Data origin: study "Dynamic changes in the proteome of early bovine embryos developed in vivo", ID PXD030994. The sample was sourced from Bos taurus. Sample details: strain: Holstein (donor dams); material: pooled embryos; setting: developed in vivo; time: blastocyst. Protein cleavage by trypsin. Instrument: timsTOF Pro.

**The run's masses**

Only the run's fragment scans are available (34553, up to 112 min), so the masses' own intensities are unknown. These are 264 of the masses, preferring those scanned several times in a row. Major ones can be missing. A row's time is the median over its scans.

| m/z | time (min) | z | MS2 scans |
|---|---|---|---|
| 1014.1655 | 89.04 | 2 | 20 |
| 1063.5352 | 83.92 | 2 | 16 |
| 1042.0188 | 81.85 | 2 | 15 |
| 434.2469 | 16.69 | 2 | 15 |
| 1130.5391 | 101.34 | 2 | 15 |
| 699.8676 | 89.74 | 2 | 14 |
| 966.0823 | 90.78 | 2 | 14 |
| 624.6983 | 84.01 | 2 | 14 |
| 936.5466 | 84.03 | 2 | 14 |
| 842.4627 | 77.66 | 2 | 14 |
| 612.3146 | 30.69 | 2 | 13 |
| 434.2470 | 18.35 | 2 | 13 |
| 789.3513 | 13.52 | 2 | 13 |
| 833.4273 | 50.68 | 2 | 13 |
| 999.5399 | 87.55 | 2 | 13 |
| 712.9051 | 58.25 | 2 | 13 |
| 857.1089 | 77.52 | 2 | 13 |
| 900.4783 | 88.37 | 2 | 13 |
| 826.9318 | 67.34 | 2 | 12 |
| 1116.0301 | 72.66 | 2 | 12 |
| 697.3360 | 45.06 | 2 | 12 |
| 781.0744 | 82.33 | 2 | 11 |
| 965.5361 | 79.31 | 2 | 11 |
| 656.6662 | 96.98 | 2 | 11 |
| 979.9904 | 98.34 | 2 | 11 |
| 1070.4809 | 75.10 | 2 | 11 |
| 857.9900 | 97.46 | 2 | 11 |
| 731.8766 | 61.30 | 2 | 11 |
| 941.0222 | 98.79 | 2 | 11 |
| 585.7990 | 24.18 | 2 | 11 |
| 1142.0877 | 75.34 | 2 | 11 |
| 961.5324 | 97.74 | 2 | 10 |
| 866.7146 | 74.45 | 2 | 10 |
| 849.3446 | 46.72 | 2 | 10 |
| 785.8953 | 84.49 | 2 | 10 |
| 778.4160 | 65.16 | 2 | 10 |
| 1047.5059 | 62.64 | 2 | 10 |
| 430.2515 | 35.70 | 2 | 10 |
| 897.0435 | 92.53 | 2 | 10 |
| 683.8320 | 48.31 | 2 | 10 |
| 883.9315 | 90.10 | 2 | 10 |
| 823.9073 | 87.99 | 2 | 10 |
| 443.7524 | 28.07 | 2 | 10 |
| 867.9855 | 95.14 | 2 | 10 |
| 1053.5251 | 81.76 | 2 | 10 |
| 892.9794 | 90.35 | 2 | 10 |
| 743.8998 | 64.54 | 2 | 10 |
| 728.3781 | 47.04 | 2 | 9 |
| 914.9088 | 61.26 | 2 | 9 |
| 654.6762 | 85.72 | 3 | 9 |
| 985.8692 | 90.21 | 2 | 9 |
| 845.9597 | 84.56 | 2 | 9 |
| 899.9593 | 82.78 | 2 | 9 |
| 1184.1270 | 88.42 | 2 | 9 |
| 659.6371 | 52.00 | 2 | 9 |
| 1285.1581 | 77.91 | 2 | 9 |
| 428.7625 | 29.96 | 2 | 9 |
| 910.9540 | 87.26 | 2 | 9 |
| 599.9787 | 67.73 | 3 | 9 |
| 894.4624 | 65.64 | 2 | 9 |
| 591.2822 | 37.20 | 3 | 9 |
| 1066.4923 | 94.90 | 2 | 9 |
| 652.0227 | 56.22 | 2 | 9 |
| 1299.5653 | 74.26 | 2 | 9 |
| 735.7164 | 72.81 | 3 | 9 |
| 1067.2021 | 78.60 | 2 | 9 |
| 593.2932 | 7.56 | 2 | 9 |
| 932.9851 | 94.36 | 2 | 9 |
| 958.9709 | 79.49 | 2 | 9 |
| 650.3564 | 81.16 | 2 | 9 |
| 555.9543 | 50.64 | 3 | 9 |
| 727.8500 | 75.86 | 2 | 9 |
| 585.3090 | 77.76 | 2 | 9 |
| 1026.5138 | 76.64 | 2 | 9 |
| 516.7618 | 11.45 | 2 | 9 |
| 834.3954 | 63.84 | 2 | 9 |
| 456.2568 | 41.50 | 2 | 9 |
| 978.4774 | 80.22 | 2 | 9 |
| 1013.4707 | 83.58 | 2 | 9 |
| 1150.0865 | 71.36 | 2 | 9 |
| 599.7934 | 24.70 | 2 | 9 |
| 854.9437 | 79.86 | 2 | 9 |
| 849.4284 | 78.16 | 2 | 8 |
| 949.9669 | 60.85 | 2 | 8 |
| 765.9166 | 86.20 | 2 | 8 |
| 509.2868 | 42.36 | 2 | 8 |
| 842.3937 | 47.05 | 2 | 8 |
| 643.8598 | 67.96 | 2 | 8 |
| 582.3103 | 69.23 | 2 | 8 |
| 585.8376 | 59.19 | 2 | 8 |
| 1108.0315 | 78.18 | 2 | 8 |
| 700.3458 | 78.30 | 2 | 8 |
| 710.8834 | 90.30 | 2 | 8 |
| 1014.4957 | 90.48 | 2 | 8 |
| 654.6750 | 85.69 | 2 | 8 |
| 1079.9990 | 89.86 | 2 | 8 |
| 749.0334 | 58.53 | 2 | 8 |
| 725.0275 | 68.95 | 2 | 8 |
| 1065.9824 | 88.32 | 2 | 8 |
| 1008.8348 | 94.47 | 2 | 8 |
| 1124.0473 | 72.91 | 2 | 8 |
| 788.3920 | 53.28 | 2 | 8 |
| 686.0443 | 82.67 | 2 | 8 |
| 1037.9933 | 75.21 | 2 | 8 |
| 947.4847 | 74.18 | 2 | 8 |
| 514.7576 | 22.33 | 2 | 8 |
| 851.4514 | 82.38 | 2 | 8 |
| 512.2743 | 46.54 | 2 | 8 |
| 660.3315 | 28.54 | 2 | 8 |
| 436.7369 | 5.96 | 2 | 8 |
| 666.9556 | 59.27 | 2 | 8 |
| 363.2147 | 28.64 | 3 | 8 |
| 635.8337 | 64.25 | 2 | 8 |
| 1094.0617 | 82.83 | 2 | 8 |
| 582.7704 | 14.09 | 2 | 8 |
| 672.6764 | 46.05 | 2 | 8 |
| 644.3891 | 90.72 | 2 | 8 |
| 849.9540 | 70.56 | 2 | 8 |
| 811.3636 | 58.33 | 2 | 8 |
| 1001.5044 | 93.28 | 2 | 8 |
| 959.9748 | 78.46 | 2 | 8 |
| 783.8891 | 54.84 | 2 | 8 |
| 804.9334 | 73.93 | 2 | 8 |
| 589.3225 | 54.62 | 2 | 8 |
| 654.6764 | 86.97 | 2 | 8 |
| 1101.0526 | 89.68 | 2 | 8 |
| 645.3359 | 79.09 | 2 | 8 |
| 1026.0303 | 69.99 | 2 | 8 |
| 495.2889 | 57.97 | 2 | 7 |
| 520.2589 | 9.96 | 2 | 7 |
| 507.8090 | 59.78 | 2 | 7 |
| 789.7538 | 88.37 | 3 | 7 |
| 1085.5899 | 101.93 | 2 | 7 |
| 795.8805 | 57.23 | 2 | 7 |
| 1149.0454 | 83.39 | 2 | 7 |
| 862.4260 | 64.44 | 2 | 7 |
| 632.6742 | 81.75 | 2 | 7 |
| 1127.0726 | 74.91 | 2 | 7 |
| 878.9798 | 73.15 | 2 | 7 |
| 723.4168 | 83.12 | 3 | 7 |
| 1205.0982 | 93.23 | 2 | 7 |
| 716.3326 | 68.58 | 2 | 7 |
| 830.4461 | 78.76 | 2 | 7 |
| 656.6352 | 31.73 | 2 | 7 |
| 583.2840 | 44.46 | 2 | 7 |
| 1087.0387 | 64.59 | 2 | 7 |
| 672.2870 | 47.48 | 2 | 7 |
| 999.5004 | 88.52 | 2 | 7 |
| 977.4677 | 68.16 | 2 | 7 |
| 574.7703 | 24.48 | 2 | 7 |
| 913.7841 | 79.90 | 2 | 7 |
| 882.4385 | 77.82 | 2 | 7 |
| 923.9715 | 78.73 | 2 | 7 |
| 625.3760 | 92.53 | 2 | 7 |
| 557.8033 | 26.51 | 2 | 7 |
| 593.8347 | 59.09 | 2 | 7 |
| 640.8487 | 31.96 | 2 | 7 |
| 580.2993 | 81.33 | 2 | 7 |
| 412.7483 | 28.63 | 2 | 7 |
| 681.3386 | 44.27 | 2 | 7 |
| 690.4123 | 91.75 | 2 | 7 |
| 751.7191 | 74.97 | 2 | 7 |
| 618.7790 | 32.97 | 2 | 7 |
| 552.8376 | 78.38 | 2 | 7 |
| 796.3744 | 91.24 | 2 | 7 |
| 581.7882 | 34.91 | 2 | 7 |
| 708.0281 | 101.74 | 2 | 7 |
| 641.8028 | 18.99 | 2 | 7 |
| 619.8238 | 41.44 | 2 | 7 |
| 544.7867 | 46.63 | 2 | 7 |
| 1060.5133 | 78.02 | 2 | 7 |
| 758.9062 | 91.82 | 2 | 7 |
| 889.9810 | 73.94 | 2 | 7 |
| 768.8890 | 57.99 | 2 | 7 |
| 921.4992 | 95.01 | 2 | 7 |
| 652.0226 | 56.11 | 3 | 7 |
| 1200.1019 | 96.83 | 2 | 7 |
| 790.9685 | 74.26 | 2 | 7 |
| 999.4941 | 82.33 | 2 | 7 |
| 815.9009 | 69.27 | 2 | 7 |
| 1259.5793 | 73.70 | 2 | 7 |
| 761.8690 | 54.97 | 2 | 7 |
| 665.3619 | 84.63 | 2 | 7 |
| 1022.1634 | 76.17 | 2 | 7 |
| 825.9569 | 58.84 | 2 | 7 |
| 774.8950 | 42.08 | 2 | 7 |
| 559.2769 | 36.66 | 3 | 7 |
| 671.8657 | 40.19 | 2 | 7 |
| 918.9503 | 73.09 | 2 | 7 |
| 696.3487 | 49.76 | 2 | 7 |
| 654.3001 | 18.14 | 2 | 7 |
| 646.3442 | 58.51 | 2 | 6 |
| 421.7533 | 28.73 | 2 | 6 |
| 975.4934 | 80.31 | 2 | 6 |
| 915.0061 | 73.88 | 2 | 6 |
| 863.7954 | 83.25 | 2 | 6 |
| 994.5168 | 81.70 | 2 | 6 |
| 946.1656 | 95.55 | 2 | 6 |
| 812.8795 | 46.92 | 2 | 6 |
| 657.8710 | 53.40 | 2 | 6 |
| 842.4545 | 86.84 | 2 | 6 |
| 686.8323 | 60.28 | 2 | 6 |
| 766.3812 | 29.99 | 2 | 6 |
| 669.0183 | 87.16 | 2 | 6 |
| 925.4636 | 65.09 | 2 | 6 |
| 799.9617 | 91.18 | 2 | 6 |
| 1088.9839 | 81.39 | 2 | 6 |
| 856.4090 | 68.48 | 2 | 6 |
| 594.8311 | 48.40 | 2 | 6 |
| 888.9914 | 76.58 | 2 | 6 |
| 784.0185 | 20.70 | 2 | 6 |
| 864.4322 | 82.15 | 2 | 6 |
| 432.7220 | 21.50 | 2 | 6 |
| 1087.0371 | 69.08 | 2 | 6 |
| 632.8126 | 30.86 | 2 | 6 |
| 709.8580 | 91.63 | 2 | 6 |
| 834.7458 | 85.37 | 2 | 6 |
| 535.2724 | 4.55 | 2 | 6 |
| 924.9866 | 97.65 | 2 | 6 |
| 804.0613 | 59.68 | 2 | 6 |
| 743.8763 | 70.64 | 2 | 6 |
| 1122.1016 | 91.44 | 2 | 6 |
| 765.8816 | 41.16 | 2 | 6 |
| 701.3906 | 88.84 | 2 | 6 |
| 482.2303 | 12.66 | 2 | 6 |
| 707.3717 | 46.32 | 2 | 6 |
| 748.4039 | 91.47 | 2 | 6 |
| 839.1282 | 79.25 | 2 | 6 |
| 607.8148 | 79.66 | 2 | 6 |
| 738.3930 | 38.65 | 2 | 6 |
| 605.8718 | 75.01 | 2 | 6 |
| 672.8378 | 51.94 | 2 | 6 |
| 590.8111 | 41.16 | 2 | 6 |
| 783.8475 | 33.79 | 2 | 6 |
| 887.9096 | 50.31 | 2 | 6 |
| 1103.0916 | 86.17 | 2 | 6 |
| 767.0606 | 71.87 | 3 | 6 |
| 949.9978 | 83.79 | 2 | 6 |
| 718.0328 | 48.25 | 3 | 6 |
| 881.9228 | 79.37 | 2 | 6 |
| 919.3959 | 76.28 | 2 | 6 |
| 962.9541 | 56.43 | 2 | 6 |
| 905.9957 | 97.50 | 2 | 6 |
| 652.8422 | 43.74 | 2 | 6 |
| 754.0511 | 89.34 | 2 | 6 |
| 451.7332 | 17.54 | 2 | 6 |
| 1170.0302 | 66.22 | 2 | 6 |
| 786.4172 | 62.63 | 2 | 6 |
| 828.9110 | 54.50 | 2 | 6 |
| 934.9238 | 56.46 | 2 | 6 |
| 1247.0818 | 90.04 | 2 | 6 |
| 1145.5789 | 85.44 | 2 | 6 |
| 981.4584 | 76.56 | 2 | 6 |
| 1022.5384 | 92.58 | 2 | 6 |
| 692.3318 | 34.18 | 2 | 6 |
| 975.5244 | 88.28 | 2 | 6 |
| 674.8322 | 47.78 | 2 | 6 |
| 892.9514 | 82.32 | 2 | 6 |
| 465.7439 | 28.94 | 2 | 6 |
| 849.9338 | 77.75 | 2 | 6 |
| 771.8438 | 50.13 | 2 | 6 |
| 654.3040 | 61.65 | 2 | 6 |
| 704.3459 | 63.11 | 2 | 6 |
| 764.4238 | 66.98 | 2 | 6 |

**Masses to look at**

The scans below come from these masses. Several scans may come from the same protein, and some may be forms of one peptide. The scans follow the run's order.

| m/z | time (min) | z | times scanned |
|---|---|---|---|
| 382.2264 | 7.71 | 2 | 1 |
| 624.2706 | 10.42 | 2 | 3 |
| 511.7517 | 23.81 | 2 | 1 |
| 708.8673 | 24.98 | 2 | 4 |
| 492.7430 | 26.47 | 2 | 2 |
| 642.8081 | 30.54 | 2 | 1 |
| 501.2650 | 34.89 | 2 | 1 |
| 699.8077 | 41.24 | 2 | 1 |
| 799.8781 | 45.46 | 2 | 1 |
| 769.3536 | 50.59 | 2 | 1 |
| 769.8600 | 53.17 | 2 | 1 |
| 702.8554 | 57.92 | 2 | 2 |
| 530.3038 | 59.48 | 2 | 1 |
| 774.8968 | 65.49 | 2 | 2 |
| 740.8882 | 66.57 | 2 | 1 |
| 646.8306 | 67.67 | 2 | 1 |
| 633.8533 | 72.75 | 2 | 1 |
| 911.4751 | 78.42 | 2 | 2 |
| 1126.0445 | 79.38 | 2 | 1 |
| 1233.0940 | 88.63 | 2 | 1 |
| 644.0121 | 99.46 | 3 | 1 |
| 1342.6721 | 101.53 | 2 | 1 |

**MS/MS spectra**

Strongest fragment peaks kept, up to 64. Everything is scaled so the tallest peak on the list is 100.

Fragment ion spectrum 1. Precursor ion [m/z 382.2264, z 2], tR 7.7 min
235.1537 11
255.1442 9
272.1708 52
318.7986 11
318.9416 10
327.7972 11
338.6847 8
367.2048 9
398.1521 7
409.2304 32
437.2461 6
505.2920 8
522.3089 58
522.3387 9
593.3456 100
Plausible peptides:
1) GLALHPR, 90%
Source protein: Low-density lipoprotein receptor-related protein 2 (LRP2, F1N6H1)
Labelled peaks:
  255.1442 y_2-NH3
  272.1708 y_2
  409.2304 y_3
  505.2920 y_4-NH3
  522.3089 y_4
  593.3456 y_5

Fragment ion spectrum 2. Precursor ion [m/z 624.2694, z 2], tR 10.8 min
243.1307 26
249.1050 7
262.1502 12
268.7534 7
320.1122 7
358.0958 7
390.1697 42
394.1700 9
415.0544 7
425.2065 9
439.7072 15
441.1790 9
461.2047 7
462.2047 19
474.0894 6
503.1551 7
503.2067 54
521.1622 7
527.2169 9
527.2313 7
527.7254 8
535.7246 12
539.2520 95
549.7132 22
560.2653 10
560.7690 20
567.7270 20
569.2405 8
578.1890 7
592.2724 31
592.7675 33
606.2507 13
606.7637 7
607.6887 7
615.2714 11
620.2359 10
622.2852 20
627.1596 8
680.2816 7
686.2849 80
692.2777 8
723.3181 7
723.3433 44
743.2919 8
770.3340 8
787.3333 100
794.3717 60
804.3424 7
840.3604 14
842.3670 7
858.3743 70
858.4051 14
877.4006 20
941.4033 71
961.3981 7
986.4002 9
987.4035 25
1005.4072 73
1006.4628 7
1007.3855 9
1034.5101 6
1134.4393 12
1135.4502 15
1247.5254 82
Plausible peptides:
1) IEM[+15.9949]ATM[+15.9949]GGYSR, 99%
Source protein: Low-density lipoprotein receptor-related protein 2 (LRP2, F1N6H1)
Labelled peaks:
  243.1307 b_2
  262.1502 y_2
  390.1697 b_3
  394.1700 y_7^2+
  425.2065 y_3
  461.2047 b_4
  503.2067 y_9^2+
  535.7246 y_10-CH4SO^2+
  539.2520 y_5
  567.7270 y_10^2+
  592.2724 p-CH4SO^2+
  615.2714 p-H2O^2+
  622.2852 y_6-CH4SO
  686.2849 y_6
  787.3333 y_7
  794.3717 y_8-CH4SO
  840.3604 y_8-H2O
  858.3743 y_8
  941.4033 y_9-CH4SO
  986.4002 b_9
  987.4035 y_9-H2O
  1005.4072 y_9
  1134.4393 y_10
  1135.4502 y_10 M+1
  1247.5254 p

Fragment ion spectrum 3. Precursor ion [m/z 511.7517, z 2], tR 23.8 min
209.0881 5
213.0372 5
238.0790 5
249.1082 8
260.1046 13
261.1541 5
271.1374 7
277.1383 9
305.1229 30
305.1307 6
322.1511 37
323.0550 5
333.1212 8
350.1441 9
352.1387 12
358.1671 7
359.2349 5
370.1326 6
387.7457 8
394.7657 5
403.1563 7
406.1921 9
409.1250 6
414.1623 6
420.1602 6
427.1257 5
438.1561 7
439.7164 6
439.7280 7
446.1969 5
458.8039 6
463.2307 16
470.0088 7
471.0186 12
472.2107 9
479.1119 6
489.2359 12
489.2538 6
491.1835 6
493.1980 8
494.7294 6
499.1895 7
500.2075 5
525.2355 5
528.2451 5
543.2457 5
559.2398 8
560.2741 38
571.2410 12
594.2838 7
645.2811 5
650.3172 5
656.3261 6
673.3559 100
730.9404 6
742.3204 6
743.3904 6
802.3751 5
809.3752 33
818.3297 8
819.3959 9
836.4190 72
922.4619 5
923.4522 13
Plausible peptides:
1) WYLANNNK, 99%
Source protein: Low-density lipoprotein receptor-related protein 2 (LRP2, F1N6H1)
Labelled peaks:
  261.1541 y_2
  322.1511 a_2
  350.1441 b_2
  358.1671 y_3-NH3
  463.2307 b_3
  472.2107 y_4-NH3
  489.2359 y_4
  543.2457 y_5-NH3
  560.2741 y_5
  656.3261 y_6-NH3
  673.3559 y_6
  819.3959 y_7-NH3
  836.4190 y_7

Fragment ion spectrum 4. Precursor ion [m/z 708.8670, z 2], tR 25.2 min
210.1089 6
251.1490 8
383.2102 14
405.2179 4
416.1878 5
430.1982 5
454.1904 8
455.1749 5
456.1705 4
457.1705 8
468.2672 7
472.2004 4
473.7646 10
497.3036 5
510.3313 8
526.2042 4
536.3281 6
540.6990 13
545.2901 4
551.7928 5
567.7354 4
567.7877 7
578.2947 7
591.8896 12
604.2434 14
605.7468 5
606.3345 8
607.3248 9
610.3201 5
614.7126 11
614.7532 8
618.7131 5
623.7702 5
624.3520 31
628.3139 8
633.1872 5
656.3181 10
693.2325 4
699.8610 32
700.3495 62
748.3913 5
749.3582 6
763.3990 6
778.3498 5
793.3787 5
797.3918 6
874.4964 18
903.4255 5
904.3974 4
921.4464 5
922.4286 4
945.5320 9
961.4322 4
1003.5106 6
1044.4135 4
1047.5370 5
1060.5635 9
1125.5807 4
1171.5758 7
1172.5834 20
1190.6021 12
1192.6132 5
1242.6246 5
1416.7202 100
Plausible peptides:
1) QVEDALHQLHAR, 99%
Source protein: 26S proteasome non-ATPase regulatory subunit 9 (PSMD9, Q3SZ19)
Labelled peaks:
  251.1490 int LH
  383.2102 y_3
  454.1904 b_4-H2O
  455.1749 b_4-NH3
  472.2004 b_4
  526.2042 b_5-NH3
  607.3248 y_5-NH3
  624.3520 y_5
  656.3181 b_6
  699.8610 p-H2O^2+
  700.3495 p-NH3^2+
  793.3787 b_7
  874.4964 y_7
  903.4255 b_8-H2O
  904.3974 b_8-NH3
  921.4464 b_8
  945.5320 y_8
  1060.5635 y_9
  1171.5758 b_10
  1172.5834 y_10-NH3
  1242.6246 b_11
  1416.7202 p

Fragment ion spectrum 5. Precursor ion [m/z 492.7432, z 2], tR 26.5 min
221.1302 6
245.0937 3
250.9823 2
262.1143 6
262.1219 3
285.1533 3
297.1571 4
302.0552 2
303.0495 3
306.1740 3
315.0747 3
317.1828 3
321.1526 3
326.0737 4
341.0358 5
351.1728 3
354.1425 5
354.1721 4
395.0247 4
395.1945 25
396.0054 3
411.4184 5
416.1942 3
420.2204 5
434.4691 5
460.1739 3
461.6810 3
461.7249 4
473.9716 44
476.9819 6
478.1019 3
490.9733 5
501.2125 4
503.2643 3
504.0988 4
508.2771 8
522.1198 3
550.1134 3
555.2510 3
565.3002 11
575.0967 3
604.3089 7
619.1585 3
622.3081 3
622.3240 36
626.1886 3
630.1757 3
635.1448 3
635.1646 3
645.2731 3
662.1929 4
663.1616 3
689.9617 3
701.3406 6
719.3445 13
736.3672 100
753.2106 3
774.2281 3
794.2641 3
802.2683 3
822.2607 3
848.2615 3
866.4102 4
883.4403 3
Plausible peptides:
1) TFNGGLGYR, 98%
Source protein: Low-density lipoprotein receptor-related protein 2 (LRP2, F1N6H1)
Labelled peaks:
  221.1302 a_2
  285.1533 int GGLG
  321.1526 y_2-NH3
  460.1739 b_5-NH3
  565.3002 y_5
  622.3240 y_6
  719.3445 y_7-NH3
  736.3672 y_7
  866.4102 y_8-NH3
  883.4403 y_8

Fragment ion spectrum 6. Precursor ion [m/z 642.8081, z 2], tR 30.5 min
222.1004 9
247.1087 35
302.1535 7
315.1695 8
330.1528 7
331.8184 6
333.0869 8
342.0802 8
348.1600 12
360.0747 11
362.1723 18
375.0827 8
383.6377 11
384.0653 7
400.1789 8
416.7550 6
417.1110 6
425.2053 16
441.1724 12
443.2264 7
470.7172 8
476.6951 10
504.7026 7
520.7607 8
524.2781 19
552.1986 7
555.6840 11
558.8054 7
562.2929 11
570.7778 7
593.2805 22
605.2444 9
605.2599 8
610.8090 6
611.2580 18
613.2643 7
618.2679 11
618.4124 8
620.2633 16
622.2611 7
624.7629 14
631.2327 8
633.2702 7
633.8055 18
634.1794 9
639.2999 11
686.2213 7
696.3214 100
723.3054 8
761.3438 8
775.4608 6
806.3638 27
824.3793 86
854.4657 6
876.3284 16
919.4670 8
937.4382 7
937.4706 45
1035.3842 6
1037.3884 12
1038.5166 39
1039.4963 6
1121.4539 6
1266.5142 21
Plausible peptides:
1) VM[+15.9949]TLQGDVSYR, 99%
Source protein: Low-density lipoprotein receptor-related protein 2 (LRP2, F1N6H1)
Labelled peaks:
  247.1087 b_2
  330.1528 b_3-H2O
  348.1600 b_3
  362.1723 int M[+15.9949]TL
  400.1789 int QGDV
  425.2053 y_3
  443.2264 b_4-H2O
  524.2781 y_4
  593.2805 y_10^2+
  610.8090 p-CH4SO^2+
  633.8055 p-H2O^2+
  639.2999 y_5
  696.3214 y_6
  761.3438 b_7
  806.3638 y_7-H2O
  824.3793 y_7
  919.4670 y_8-H2O
  937.4706 y_8
  1038.5166 y_9

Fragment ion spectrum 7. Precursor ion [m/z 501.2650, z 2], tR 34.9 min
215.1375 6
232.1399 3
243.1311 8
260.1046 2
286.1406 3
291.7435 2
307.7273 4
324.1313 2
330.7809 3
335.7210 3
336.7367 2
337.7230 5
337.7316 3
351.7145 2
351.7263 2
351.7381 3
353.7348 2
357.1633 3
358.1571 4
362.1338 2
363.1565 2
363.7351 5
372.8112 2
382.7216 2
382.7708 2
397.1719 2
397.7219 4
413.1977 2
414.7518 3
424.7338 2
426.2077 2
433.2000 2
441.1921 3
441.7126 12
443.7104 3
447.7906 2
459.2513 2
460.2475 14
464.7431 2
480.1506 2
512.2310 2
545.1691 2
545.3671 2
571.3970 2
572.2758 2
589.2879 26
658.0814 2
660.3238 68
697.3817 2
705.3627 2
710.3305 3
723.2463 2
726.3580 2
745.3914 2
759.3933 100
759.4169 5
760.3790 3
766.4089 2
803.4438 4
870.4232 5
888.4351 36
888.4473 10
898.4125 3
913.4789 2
Plausible peptides:
1) IEVAELDGR, 99%
Source protein: Low-density lipoprotein receptor-related protein 2 (LRP2, F1N6H1)
Labelled peaks:
  215.1375 a_2
  232.1399 y_2
  243.1311 b_2
  286.1406 y_5-H2O^2+
  358.1571 int ELD
  460.2475 y_4
  589.2879 y_5
  660.3238 y_6
  759.3933 y_7
  870.4232 y_8-H2O
  888.4473 y_8

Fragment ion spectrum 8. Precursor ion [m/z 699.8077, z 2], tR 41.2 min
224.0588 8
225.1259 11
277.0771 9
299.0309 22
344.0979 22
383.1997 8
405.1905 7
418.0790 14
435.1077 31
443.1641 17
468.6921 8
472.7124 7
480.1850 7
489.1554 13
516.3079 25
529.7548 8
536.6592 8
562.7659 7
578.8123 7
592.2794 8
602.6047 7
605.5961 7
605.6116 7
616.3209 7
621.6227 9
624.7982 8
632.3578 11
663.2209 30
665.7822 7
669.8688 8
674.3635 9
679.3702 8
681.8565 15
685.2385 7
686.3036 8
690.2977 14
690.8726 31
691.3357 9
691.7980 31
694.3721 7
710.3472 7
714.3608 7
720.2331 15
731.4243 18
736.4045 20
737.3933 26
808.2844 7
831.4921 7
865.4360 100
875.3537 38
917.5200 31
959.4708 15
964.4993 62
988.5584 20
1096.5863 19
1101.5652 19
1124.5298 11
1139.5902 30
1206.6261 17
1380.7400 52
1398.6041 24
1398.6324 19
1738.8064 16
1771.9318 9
Plausible peptides:
1) C[+57.0215]NC[+57.0215]VEGYVLER, 99%
Source protein: Low-density lipoprotein receptor-related protein 2 (LRP2, F1N6H1)
Labelled peaks:
  418.0790 b_3-NH3
  435.1077 b_3
  516.3079 y_4
  562.7659 y_9^2+
  663.2209 b_5
  679.3702 y_5
  720.2331 b_6
  736.4045 y_6
  865.4360 y_7
  964.4993 y_8
  1124.5298 y_9
  1398.6041 p

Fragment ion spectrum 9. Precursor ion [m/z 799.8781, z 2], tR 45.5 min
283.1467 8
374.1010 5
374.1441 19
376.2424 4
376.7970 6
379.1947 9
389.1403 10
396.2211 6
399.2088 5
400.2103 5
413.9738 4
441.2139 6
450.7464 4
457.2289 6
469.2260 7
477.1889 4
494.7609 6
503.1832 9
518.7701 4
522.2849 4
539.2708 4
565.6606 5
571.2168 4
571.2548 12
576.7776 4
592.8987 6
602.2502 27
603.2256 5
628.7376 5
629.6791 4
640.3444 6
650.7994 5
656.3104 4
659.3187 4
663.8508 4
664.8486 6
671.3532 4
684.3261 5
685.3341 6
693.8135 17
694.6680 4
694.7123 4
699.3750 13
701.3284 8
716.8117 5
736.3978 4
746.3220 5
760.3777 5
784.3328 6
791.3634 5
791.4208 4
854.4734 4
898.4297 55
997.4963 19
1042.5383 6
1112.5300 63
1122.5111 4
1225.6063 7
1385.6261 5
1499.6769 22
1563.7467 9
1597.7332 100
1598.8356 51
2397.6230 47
Plausible peptides:
1) VNC[+57.0215]IDVVDLDGSHR, 99%
Source protein: Low-density lipoprotein receptor-related protein 2 (LRP2, F1N6H1)
Labelled peaks:
  374.1441 b_3
  399.2088 y_3
  441.2139 y_8-NH3^2+
  469.2260 b_4-H2O
  571.2548 y_5
  602.2502 b_5
  684.3261 y_12-H2O^2+
  701.3284 b_6
  791.3634 p-NH3^2+
  898.4297 y_8
  997.4963 y_9
  1112.5300 y_10
  1225.6063 y_11
  1385.6261 y_12
  1499.6769 y_13

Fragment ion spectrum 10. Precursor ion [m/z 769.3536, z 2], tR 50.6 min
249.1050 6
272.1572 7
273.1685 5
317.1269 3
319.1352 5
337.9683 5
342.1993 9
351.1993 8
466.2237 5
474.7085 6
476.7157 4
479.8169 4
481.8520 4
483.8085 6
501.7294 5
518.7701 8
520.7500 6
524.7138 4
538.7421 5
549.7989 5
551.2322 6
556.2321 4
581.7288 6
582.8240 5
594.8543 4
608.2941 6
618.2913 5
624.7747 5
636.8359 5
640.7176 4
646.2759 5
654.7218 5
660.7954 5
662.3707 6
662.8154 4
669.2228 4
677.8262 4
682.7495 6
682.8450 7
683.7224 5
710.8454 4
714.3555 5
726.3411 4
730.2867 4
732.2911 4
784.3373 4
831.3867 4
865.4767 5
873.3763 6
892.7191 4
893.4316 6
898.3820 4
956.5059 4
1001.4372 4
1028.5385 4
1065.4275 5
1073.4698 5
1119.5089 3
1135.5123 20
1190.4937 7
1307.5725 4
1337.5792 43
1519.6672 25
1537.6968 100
Plausible peptides:
1) SLAMNEHFAADFGK, 99%
Source protein: Low-density lipoprotein receptor-related protein 2 (LRP2, F1N6H1)
Labelled peaks:
  272.1572 b_3
  351.1993 y_3
  466.2237 y_4
  608.2941 y_6
  624.7747 y_11-H2O^2+
  646.2759 b_6
  1001.4372 b_9
  1135.5123 y_10
  1337.5792 y_12
  1537.6968 p

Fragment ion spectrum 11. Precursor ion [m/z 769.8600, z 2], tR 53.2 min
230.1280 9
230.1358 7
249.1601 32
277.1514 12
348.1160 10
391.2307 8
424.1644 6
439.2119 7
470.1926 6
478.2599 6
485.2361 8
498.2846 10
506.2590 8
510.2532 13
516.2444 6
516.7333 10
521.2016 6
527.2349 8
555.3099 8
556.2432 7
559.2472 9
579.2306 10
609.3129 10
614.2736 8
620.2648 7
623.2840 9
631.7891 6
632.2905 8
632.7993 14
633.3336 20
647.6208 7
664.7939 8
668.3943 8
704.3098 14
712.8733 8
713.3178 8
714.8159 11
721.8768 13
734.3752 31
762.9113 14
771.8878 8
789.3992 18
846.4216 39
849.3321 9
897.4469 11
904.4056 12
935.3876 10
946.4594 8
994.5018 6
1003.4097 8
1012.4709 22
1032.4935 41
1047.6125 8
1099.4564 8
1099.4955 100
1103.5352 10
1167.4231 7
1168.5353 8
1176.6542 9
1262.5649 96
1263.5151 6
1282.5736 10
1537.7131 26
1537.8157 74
Plausible peptides:
1) IYYSDYTNQMIK, 99%
Source protein: Low-density lipoprotein receptor-related protein 2 (LRP2, F1N6H1)
Labelled peaks:
  249.1601 a_2
  277.1514 b_2
  391.2307 y_3
  623.2840 y_10-NH3^2+
  631.7891 y_10^2+
  632.2905 y_10^2+ M+1
  633.3336 y_5
  704.3098 y_11-H2O^2+
  713.3178 y_11^2+
  734.3752 y_6
  897.4469 y_7
  1003.4097 b_8-NH3
  1012.4709 y_8
  1099.4955 y_9
  1262.5649 y_10

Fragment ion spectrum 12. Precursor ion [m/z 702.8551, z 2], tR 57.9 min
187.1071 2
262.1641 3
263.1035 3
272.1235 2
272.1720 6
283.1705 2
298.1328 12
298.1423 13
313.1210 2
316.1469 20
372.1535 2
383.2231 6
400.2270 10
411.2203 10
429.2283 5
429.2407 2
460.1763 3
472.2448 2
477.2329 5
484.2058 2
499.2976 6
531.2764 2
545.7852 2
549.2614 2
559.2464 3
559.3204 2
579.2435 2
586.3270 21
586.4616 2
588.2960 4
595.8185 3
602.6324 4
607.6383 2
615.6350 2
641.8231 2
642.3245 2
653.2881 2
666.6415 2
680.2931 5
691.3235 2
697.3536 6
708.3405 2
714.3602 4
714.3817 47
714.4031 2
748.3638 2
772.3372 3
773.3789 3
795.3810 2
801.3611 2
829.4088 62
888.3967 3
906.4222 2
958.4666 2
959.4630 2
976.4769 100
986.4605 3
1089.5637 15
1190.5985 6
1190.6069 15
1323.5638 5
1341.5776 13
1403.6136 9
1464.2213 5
Plausible peptides:
1) DVTIFDQSVQPR, 99%
Source protein: Low-density lipoprotein receptor-related protein 2 (LRP2, F1N6H1)
Labelled peaks:
  187.1071 a_2
  272.1720 y_2
  298.1423 b_3-H2O
  316.1469 b_3
  400.2270 y_3
  411.2203 b_4-H2O
  429.2283 b_4
  477.2329 int TIFD
  499.2976 y_4
  586.3270 y_5
  691.3235 b_6
  697.3536 y_6-NH3
  714.3817 y_6
  801.3611 b_7-H2O
  829.4088 y_7
  888.3967 b_8-H2O
  906.4222 b_8
  958.4666 y_8-H2O
  959.4630 y_8-NH3
  976.4769 y_8
  1089.5637 y_9
  1190.6069 y_10

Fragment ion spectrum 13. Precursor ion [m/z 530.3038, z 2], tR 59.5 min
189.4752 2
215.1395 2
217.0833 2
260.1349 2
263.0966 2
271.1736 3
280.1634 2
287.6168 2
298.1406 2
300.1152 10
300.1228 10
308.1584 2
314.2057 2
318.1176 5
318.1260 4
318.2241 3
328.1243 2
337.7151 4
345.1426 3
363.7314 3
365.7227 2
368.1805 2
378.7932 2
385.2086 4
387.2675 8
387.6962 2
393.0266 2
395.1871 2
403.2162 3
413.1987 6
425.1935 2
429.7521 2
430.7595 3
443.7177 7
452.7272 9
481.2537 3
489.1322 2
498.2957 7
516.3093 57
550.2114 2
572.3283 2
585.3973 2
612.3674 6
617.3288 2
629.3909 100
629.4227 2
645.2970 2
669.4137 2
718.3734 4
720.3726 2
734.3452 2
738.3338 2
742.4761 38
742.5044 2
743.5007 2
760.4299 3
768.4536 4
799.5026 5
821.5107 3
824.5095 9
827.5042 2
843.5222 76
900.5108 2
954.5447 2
Plausible peptides:
1) SETLIEVLR, 99%
Source protein: Low-density lipoprotein receptor-related protein 2 (LRP2, F1N6H1)
Labelled peaks:
  271.1736 y_2-NH3
  300.1152 b_3-H2O
  318.1260 b_3
  387.2675 y_3
  413.1987 b_4-H2O
  498.2957 y_4-H2O
  516.3093 y_4
  612.3674 y_5-NH3
  629.3909 y_5
  742.4761 y_6
  843.5222 y_7
  954.5447 y_8-H2O

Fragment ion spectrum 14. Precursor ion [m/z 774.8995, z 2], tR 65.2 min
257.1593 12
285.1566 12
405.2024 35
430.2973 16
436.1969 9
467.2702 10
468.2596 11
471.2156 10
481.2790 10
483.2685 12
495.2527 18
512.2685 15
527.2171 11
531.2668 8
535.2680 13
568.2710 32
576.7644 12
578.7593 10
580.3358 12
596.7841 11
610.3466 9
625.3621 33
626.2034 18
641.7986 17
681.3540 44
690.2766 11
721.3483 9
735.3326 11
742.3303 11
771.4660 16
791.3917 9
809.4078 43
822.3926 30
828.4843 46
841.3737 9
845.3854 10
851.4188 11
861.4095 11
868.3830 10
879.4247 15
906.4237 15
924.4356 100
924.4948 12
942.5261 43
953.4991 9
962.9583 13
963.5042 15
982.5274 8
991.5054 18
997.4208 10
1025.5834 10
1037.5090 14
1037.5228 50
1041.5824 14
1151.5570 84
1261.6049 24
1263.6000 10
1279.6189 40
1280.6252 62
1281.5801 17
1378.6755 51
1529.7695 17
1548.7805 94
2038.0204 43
Plausible peptides:
1) GLVQNIDQLYSGGGK, 99%
Source protein: A disintegrin and metalloproteinase with thrombospondin motifs 5 (ADAMTS5, F1MRZ2)
Labelled peaks:
  405.2024 y_5
  471.2156 int QNID
  495.2527 b_5-NH3
  568.2710 y_6
  625.3621 b_6
  681.3540 y_7
  791.3917 y_8-H2O
  809.4078 y_8
  851.4188 b_8-NH3
  906.4237 y_9-H2O
  924.4356 y_9
  963.5042 b_9-H2O
  1037.5228 y_10
  1151.5570 y_11
  1261.6049 y_12-H2O
  1279.6189 y_12
  1280.6252 y_12 M+1
  1378.6755 y_13
  1548.7805 p

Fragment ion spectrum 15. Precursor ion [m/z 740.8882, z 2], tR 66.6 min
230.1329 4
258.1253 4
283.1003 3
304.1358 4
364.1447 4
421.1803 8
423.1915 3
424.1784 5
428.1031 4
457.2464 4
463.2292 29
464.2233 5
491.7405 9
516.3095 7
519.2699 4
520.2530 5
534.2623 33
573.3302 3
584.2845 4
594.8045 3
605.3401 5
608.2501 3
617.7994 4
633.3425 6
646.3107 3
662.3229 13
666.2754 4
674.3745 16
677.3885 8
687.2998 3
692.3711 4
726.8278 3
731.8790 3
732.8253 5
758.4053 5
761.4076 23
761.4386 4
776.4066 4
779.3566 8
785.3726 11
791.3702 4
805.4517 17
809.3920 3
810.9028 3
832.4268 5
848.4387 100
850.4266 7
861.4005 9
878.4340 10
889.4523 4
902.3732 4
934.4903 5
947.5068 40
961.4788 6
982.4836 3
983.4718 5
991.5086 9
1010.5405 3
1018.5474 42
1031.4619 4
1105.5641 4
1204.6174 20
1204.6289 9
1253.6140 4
Plausible peptides:
1) LYWAVSSTGVIER, 99%
Source protein: Low-density lipoprotein receptor-related protein 2 (LRP2, F1N6H1)
Labelled peaks:
  421.1803 int YWA
  463.2292 b_3
  516.3095 y_4
  520.2530 int YWAV
  534.2623 b_4
  573.3302 y_5
  674.3745 y_6
  731.8790 p-H2O^2+
  761.4076 y_7
  848.4387 y_8
  947.5068 y_9
  1018.5474 y_10
  1204.6289 y_11

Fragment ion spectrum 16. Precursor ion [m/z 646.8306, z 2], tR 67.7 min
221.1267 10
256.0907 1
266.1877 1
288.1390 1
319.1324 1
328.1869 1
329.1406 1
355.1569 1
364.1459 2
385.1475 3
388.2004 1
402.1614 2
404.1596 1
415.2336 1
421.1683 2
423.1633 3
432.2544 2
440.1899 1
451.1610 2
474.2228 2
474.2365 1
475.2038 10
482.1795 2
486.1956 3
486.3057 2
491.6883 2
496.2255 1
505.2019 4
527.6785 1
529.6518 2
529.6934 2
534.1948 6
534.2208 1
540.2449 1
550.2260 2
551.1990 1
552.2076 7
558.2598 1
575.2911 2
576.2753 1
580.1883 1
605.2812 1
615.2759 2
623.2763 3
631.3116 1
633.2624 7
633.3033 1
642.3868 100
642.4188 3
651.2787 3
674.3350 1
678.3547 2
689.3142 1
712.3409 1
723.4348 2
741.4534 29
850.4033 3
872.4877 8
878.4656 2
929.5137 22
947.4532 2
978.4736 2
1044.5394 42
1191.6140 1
Plausible peptides:
1) TFDGMVPISGIR, 99%
Source protein: Low-density lipoprotein receptor-related protein 2 (LRP2, F1N6H1)
Labelled peaks:
  221.1267 a_2
  364.1459 b_3
  421.1683 b_4
  432.2544 y_4
  451.1610 int FDGM
  534.1948 b_5-H2O
  552.2076 b_5
  623.2763 a_6
  633.2624 b_6-H2O
  642.3868 y_6
  651.2787 b_6
  723.4348 y_7-H2O
  741.4534 y_7
  872.4877 y_8
  929.5137 y_9
  1044.5394 y_10
  1191.6140 y_11

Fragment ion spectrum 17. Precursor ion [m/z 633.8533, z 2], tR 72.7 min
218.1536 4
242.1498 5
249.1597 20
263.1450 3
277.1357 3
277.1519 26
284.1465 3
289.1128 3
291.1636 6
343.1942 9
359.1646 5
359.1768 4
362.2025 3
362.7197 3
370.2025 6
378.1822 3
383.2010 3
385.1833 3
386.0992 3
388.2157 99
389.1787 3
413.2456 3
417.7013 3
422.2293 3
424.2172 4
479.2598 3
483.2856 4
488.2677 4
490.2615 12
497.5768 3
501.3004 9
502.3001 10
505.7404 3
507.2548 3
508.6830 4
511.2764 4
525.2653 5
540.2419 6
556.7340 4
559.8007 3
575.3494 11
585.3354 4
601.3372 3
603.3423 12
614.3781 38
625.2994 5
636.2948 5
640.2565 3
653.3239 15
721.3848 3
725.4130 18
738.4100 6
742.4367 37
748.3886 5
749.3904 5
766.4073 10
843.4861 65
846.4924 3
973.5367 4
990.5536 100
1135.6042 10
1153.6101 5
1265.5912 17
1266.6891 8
Plausible peptides:
1) IYFTQLLPSGK, 99%
Source protein: Low-density lipoprotein receptor-related protein 2 (LRP2, F1N6H1)
Labelled peaks:
  242.1498 y_5-H2O^2+
  249.1597 a_2
  277.1519 b_2
  291.1636 y_3
  343.1942 int TQL
  362.7197 y_7-H2O^2+
  370.2025 y_4-H2O
  388.2157 y_4
  413.2456 y_8-H2O^2+
  424.2172 b_3
  483.2856 y_5-H2O
  490.2615 int FTQL
  501.3004 y_5
  507.2548 b_4-H2O
  525.2653 b_4
  540.2419 int YFTQ
  614.3781 y_6
  636.2948 b_5-NH3
  653.3239 b_5
  725.4130 y_7-NH3
  738.4100 a_6
  742.4367 y_7
  748.3886 b_6-H2O
  766.4073 b_6
  843.4861 y_8
  990.5536 y_9
  1135.6042 y_10-H2O
  1153.6101 y_10
  1266.6891 p

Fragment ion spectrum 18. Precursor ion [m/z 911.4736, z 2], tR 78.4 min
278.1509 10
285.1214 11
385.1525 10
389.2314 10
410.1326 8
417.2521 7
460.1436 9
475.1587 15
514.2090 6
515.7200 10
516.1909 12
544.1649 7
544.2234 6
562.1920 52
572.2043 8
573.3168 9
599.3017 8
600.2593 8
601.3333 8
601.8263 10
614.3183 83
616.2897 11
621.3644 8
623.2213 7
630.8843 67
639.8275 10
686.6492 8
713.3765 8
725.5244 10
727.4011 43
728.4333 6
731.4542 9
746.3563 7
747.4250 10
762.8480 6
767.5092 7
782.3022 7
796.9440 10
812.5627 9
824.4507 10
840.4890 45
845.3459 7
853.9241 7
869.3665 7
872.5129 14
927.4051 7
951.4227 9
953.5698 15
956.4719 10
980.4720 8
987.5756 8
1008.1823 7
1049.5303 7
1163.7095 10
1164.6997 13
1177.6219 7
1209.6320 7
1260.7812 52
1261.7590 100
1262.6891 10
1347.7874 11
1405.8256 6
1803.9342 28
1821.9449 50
Plausible peptides:
1) C[+57.0215]AADGSPPLLLLPENVR, 90%
Source protein: Low-density lipoprotein receptor-related protein 2 (LRP2, F1N6H1)
Labelled peaks:
  475.1587 b_5
  562.1920 b_6
  614.3183 y_5
  630.8843 y_11^2+
  727.4011 y_6
  840.4890 y_7
  869.3665 b_9
  953.5698 y_8
  1163.7095 y_10
  1260.7812 y_11
  1347.7874 y_12
  1821.9449 p

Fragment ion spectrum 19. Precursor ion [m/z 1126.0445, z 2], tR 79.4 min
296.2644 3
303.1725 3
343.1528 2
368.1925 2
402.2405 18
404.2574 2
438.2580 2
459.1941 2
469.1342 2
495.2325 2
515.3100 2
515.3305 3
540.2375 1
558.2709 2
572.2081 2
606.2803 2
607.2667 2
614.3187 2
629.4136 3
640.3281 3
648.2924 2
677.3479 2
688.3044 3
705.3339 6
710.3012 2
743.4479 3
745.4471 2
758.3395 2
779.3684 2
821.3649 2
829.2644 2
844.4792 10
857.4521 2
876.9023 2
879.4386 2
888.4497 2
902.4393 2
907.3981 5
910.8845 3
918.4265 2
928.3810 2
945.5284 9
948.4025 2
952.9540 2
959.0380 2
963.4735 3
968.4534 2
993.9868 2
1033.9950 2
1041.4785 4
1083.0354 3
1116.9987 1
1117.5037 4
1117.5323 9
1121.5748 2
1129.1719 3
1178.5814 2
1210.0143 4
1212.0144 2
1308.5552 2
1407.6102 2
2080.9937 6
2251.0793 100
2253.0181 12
Plausible peptides:
1) GIFC[+57.0215]QVDSGNDLTTDLIVQR, 99%
Source protein: Ethanolamine-phosphate cytidylyltransferase (PCYT2, Q5EA75)
Labelled peaks:
  303.1725 y_2
  402.2405 y_3
  515.3305 y_4
  606.2803 b_5
  688.3044 b_6-NH3
  705.3339 b_6
  743.4479 y_6
  844.4792 y_7
  907.3981 b_8
  945.5284 y_8
  1117.5323 p-NH3^2+
  1407.6102 b_13
  2080.9937 y_18
  2251.0793 p

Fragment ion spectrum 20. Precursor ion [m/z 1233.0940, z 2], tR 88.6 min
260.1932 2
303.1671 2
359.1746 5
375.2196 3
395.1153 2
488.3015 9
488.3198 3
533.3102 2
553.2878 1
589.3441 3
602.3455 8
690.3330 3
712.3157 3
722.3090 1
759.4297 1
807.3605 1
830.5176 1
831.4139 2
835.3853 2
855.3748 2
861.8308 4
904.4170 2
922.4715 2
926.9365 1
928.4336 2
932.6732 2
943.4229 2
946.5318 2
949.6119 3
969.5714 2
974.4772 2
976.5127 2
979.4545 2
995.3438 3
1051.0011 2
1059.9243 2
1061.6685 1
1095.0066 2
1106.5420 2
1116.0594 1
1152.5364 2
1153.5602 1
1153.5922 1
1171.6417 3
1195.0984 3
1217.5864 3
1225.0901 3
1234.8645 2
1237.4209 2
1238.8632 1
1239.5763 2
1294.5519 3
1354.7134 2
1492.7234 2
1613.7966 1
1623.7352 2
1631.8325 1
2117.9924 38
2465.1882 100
Plausible peptides:
1) AYIPNFESGSNNPVMEINLDLK, 90%
Source protein: Low-density lipoprotein receptor-related protein 2 (LRP2, F1N6H1)
Labelled peaks:
  260.1932 y_2
  375.2196 y_3
  488.3015 y_4
  602.3455 y_5
  835.3853 b_7
  904.4170 b_8-H2O
  979.4545 b_9
  1051.0011 y_19-NH3^2+
  1116.0594 y_20^2+
  1171.6417 y_10
  1294.5519 b_12
  2117.9924 y_19
  2465.1882 p

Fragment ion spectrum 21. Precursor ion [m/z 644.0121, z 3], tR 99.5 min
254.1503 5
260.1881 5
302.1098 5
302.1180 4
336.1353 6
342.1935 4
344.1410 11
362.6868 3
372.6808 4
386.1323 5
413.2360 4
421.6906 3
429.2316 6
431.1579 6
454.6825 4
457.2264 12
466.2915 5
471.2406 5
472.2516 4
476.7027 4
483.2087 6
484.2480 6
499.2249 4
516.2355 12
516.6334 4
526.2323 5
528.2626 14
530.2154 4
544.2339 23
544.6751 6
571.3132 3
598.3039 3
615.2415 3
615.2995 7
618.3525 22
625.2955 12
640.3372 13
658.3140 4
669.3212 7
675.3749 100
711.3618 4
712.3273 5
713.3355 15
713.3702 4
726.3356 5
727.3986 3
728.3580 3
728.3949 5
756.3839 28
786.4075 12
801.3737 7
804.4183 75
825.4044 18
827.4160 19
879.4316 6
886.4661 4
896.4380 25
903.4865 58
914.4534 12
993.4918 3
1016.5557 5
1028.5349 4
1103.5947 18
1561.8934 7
Plausible peptides:
1) LWDEVLASLVEGPNFLK, 99%
Source protein: E3 ubiquitin-protein ligase UHRF (UHRF2, F1MFX7)
Labelled peaks:
  302.1098 int WD
  344.1410 int DEV
  413.2360 int EVLA
  429.2316 int SLVE
  457.2264 int DEVL
  472.2516 int PNFL
  516.2355 a_4
  530.2154 int WDEV
  544.2339 b_4
  618.3525 y_5
  625.2955 b_5-H2O
  675.3749 y_6
  756.3839 b_6
  786.4075 y_7-H2O
  804.4183 y_7
  827.4160 b_7
  886.4661 y_8-NH3
  896.4380 b_8-H2O
  903.4865 y_8
  914.4534 b_8
  1016.5557 y_9
  1103.5947 y_10

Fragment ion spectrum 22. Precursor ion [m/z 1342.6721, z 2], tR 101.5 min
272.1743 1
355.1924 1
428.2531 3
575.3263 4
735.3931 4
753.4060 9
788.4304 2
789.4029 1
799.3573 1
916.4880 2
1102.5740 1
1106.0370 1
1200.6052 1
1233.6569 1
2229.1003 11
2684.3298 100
Plausible peptides:
1) GIAVDPTVGYLFFSDWQNVFGVPR, 90%
Source protein: Low-density lipoprotein receptor-related protein 2 (LRP2, F1N6H1)
Labelled peaks:
  272.1743 y_2
  355.1924 int PTVG
  428.2531 y_4
  575.3263 y_5
  735.3931 b_8-H2O
  753.4060 b_8
  788.4304 y_7
  916.4880 y_8
  1102.5740 y_9
  1106.0370 y_19-H2O^2+
  1233.6569 b_12
  2229.1003 y_19
  2684.3298 p

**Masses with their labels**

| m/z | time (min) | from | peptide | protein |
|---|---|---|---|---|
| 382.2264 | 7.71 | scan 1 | GLALHPR | LRP2 |
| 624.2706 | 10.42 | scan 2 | IEM[+15.9949]ATM[+15.9949]GGYSR | LRP2 |
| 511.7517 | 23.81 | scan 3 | WYLANNNK | LRP2 |
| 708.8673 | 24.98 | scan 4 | QVEDALHQLHAR | PSMD9 |
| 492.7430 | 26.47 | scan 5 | TFNGGLGYR | LRP2 |
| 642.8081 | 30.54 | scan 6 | VM[+15.9949]TLQGDVSYR | LRP2 |
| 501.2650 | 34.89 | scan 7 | IEVAELDGR | LRP2 |
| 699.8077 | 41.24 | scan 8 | C[+57.0215]NC[+57.0215]VEGYVLER | LRP2 |
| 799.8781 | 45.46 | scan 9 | VNC[+57.0215]IDVVDLDGSHR | LRP2 |
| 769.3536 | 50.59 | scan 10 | SLAMNEHFAADFGK | LRP2 |
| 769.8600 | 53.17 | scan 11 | IYYSDYTNQMIK | LRP2 |
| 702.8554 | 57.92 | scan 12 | DVTIFDQSVQPR | LRP2 |
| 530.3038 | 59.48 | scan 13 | SETLIEVLR | LRP2 |
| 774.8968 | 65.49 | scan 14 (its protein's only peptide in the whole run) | GLVQNIDQLYSGGGK | ADAMTS5 (rests on one peptide) |
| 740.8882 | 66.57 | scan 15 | LYWAVSSTGVIER | LRP2 |
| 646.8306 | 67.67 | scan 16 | TFDGMVPISGIR | LRP2 |
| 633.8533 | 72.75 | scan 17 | IYFTQLLPSGK | LRP2 |
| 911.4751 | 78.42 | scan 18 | C[+57.0215]AADGSPPLLLLPENVR | LRP2 |
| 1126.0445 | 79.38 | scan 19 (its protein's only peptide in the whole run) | GIFC[+57.0215]QVDSGNDLTTDLIVQR | PCYT2 (rests on one peptide) |
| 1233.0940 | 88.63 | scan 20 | AYIPNFESGSNNPVMEINLDLK | LRP2 |
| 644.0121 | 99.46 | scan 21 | LWDEVLASLVEGPNFLK | UHRF2 |
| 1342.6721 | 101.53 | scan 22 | GIAVDPTVGYLFFSDWQNVFGVPR | LRP2 |

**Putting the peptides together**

- Scans 1, 2, 3, 5, 6, 7, 8, 9, 10, 11, 12, 13, 15, 16, 17, 18, 20 and 22: 18 peptides of Low-density lipoprotein receptor-related protein 2 (LRP2, F1N6H1). These scans cover residues 372-382, 489-502, 515-538, 681-689, 1764-1775, 1844-1854, 1930-1942, 2163-2171, 2321-2332, 2429-2439, 2476-2487, 2528-2538, 2678-2685, 3321-3327, 4044-4060, 4115-4136, 4163-4171 and 4498-4511 of its 4649 residues.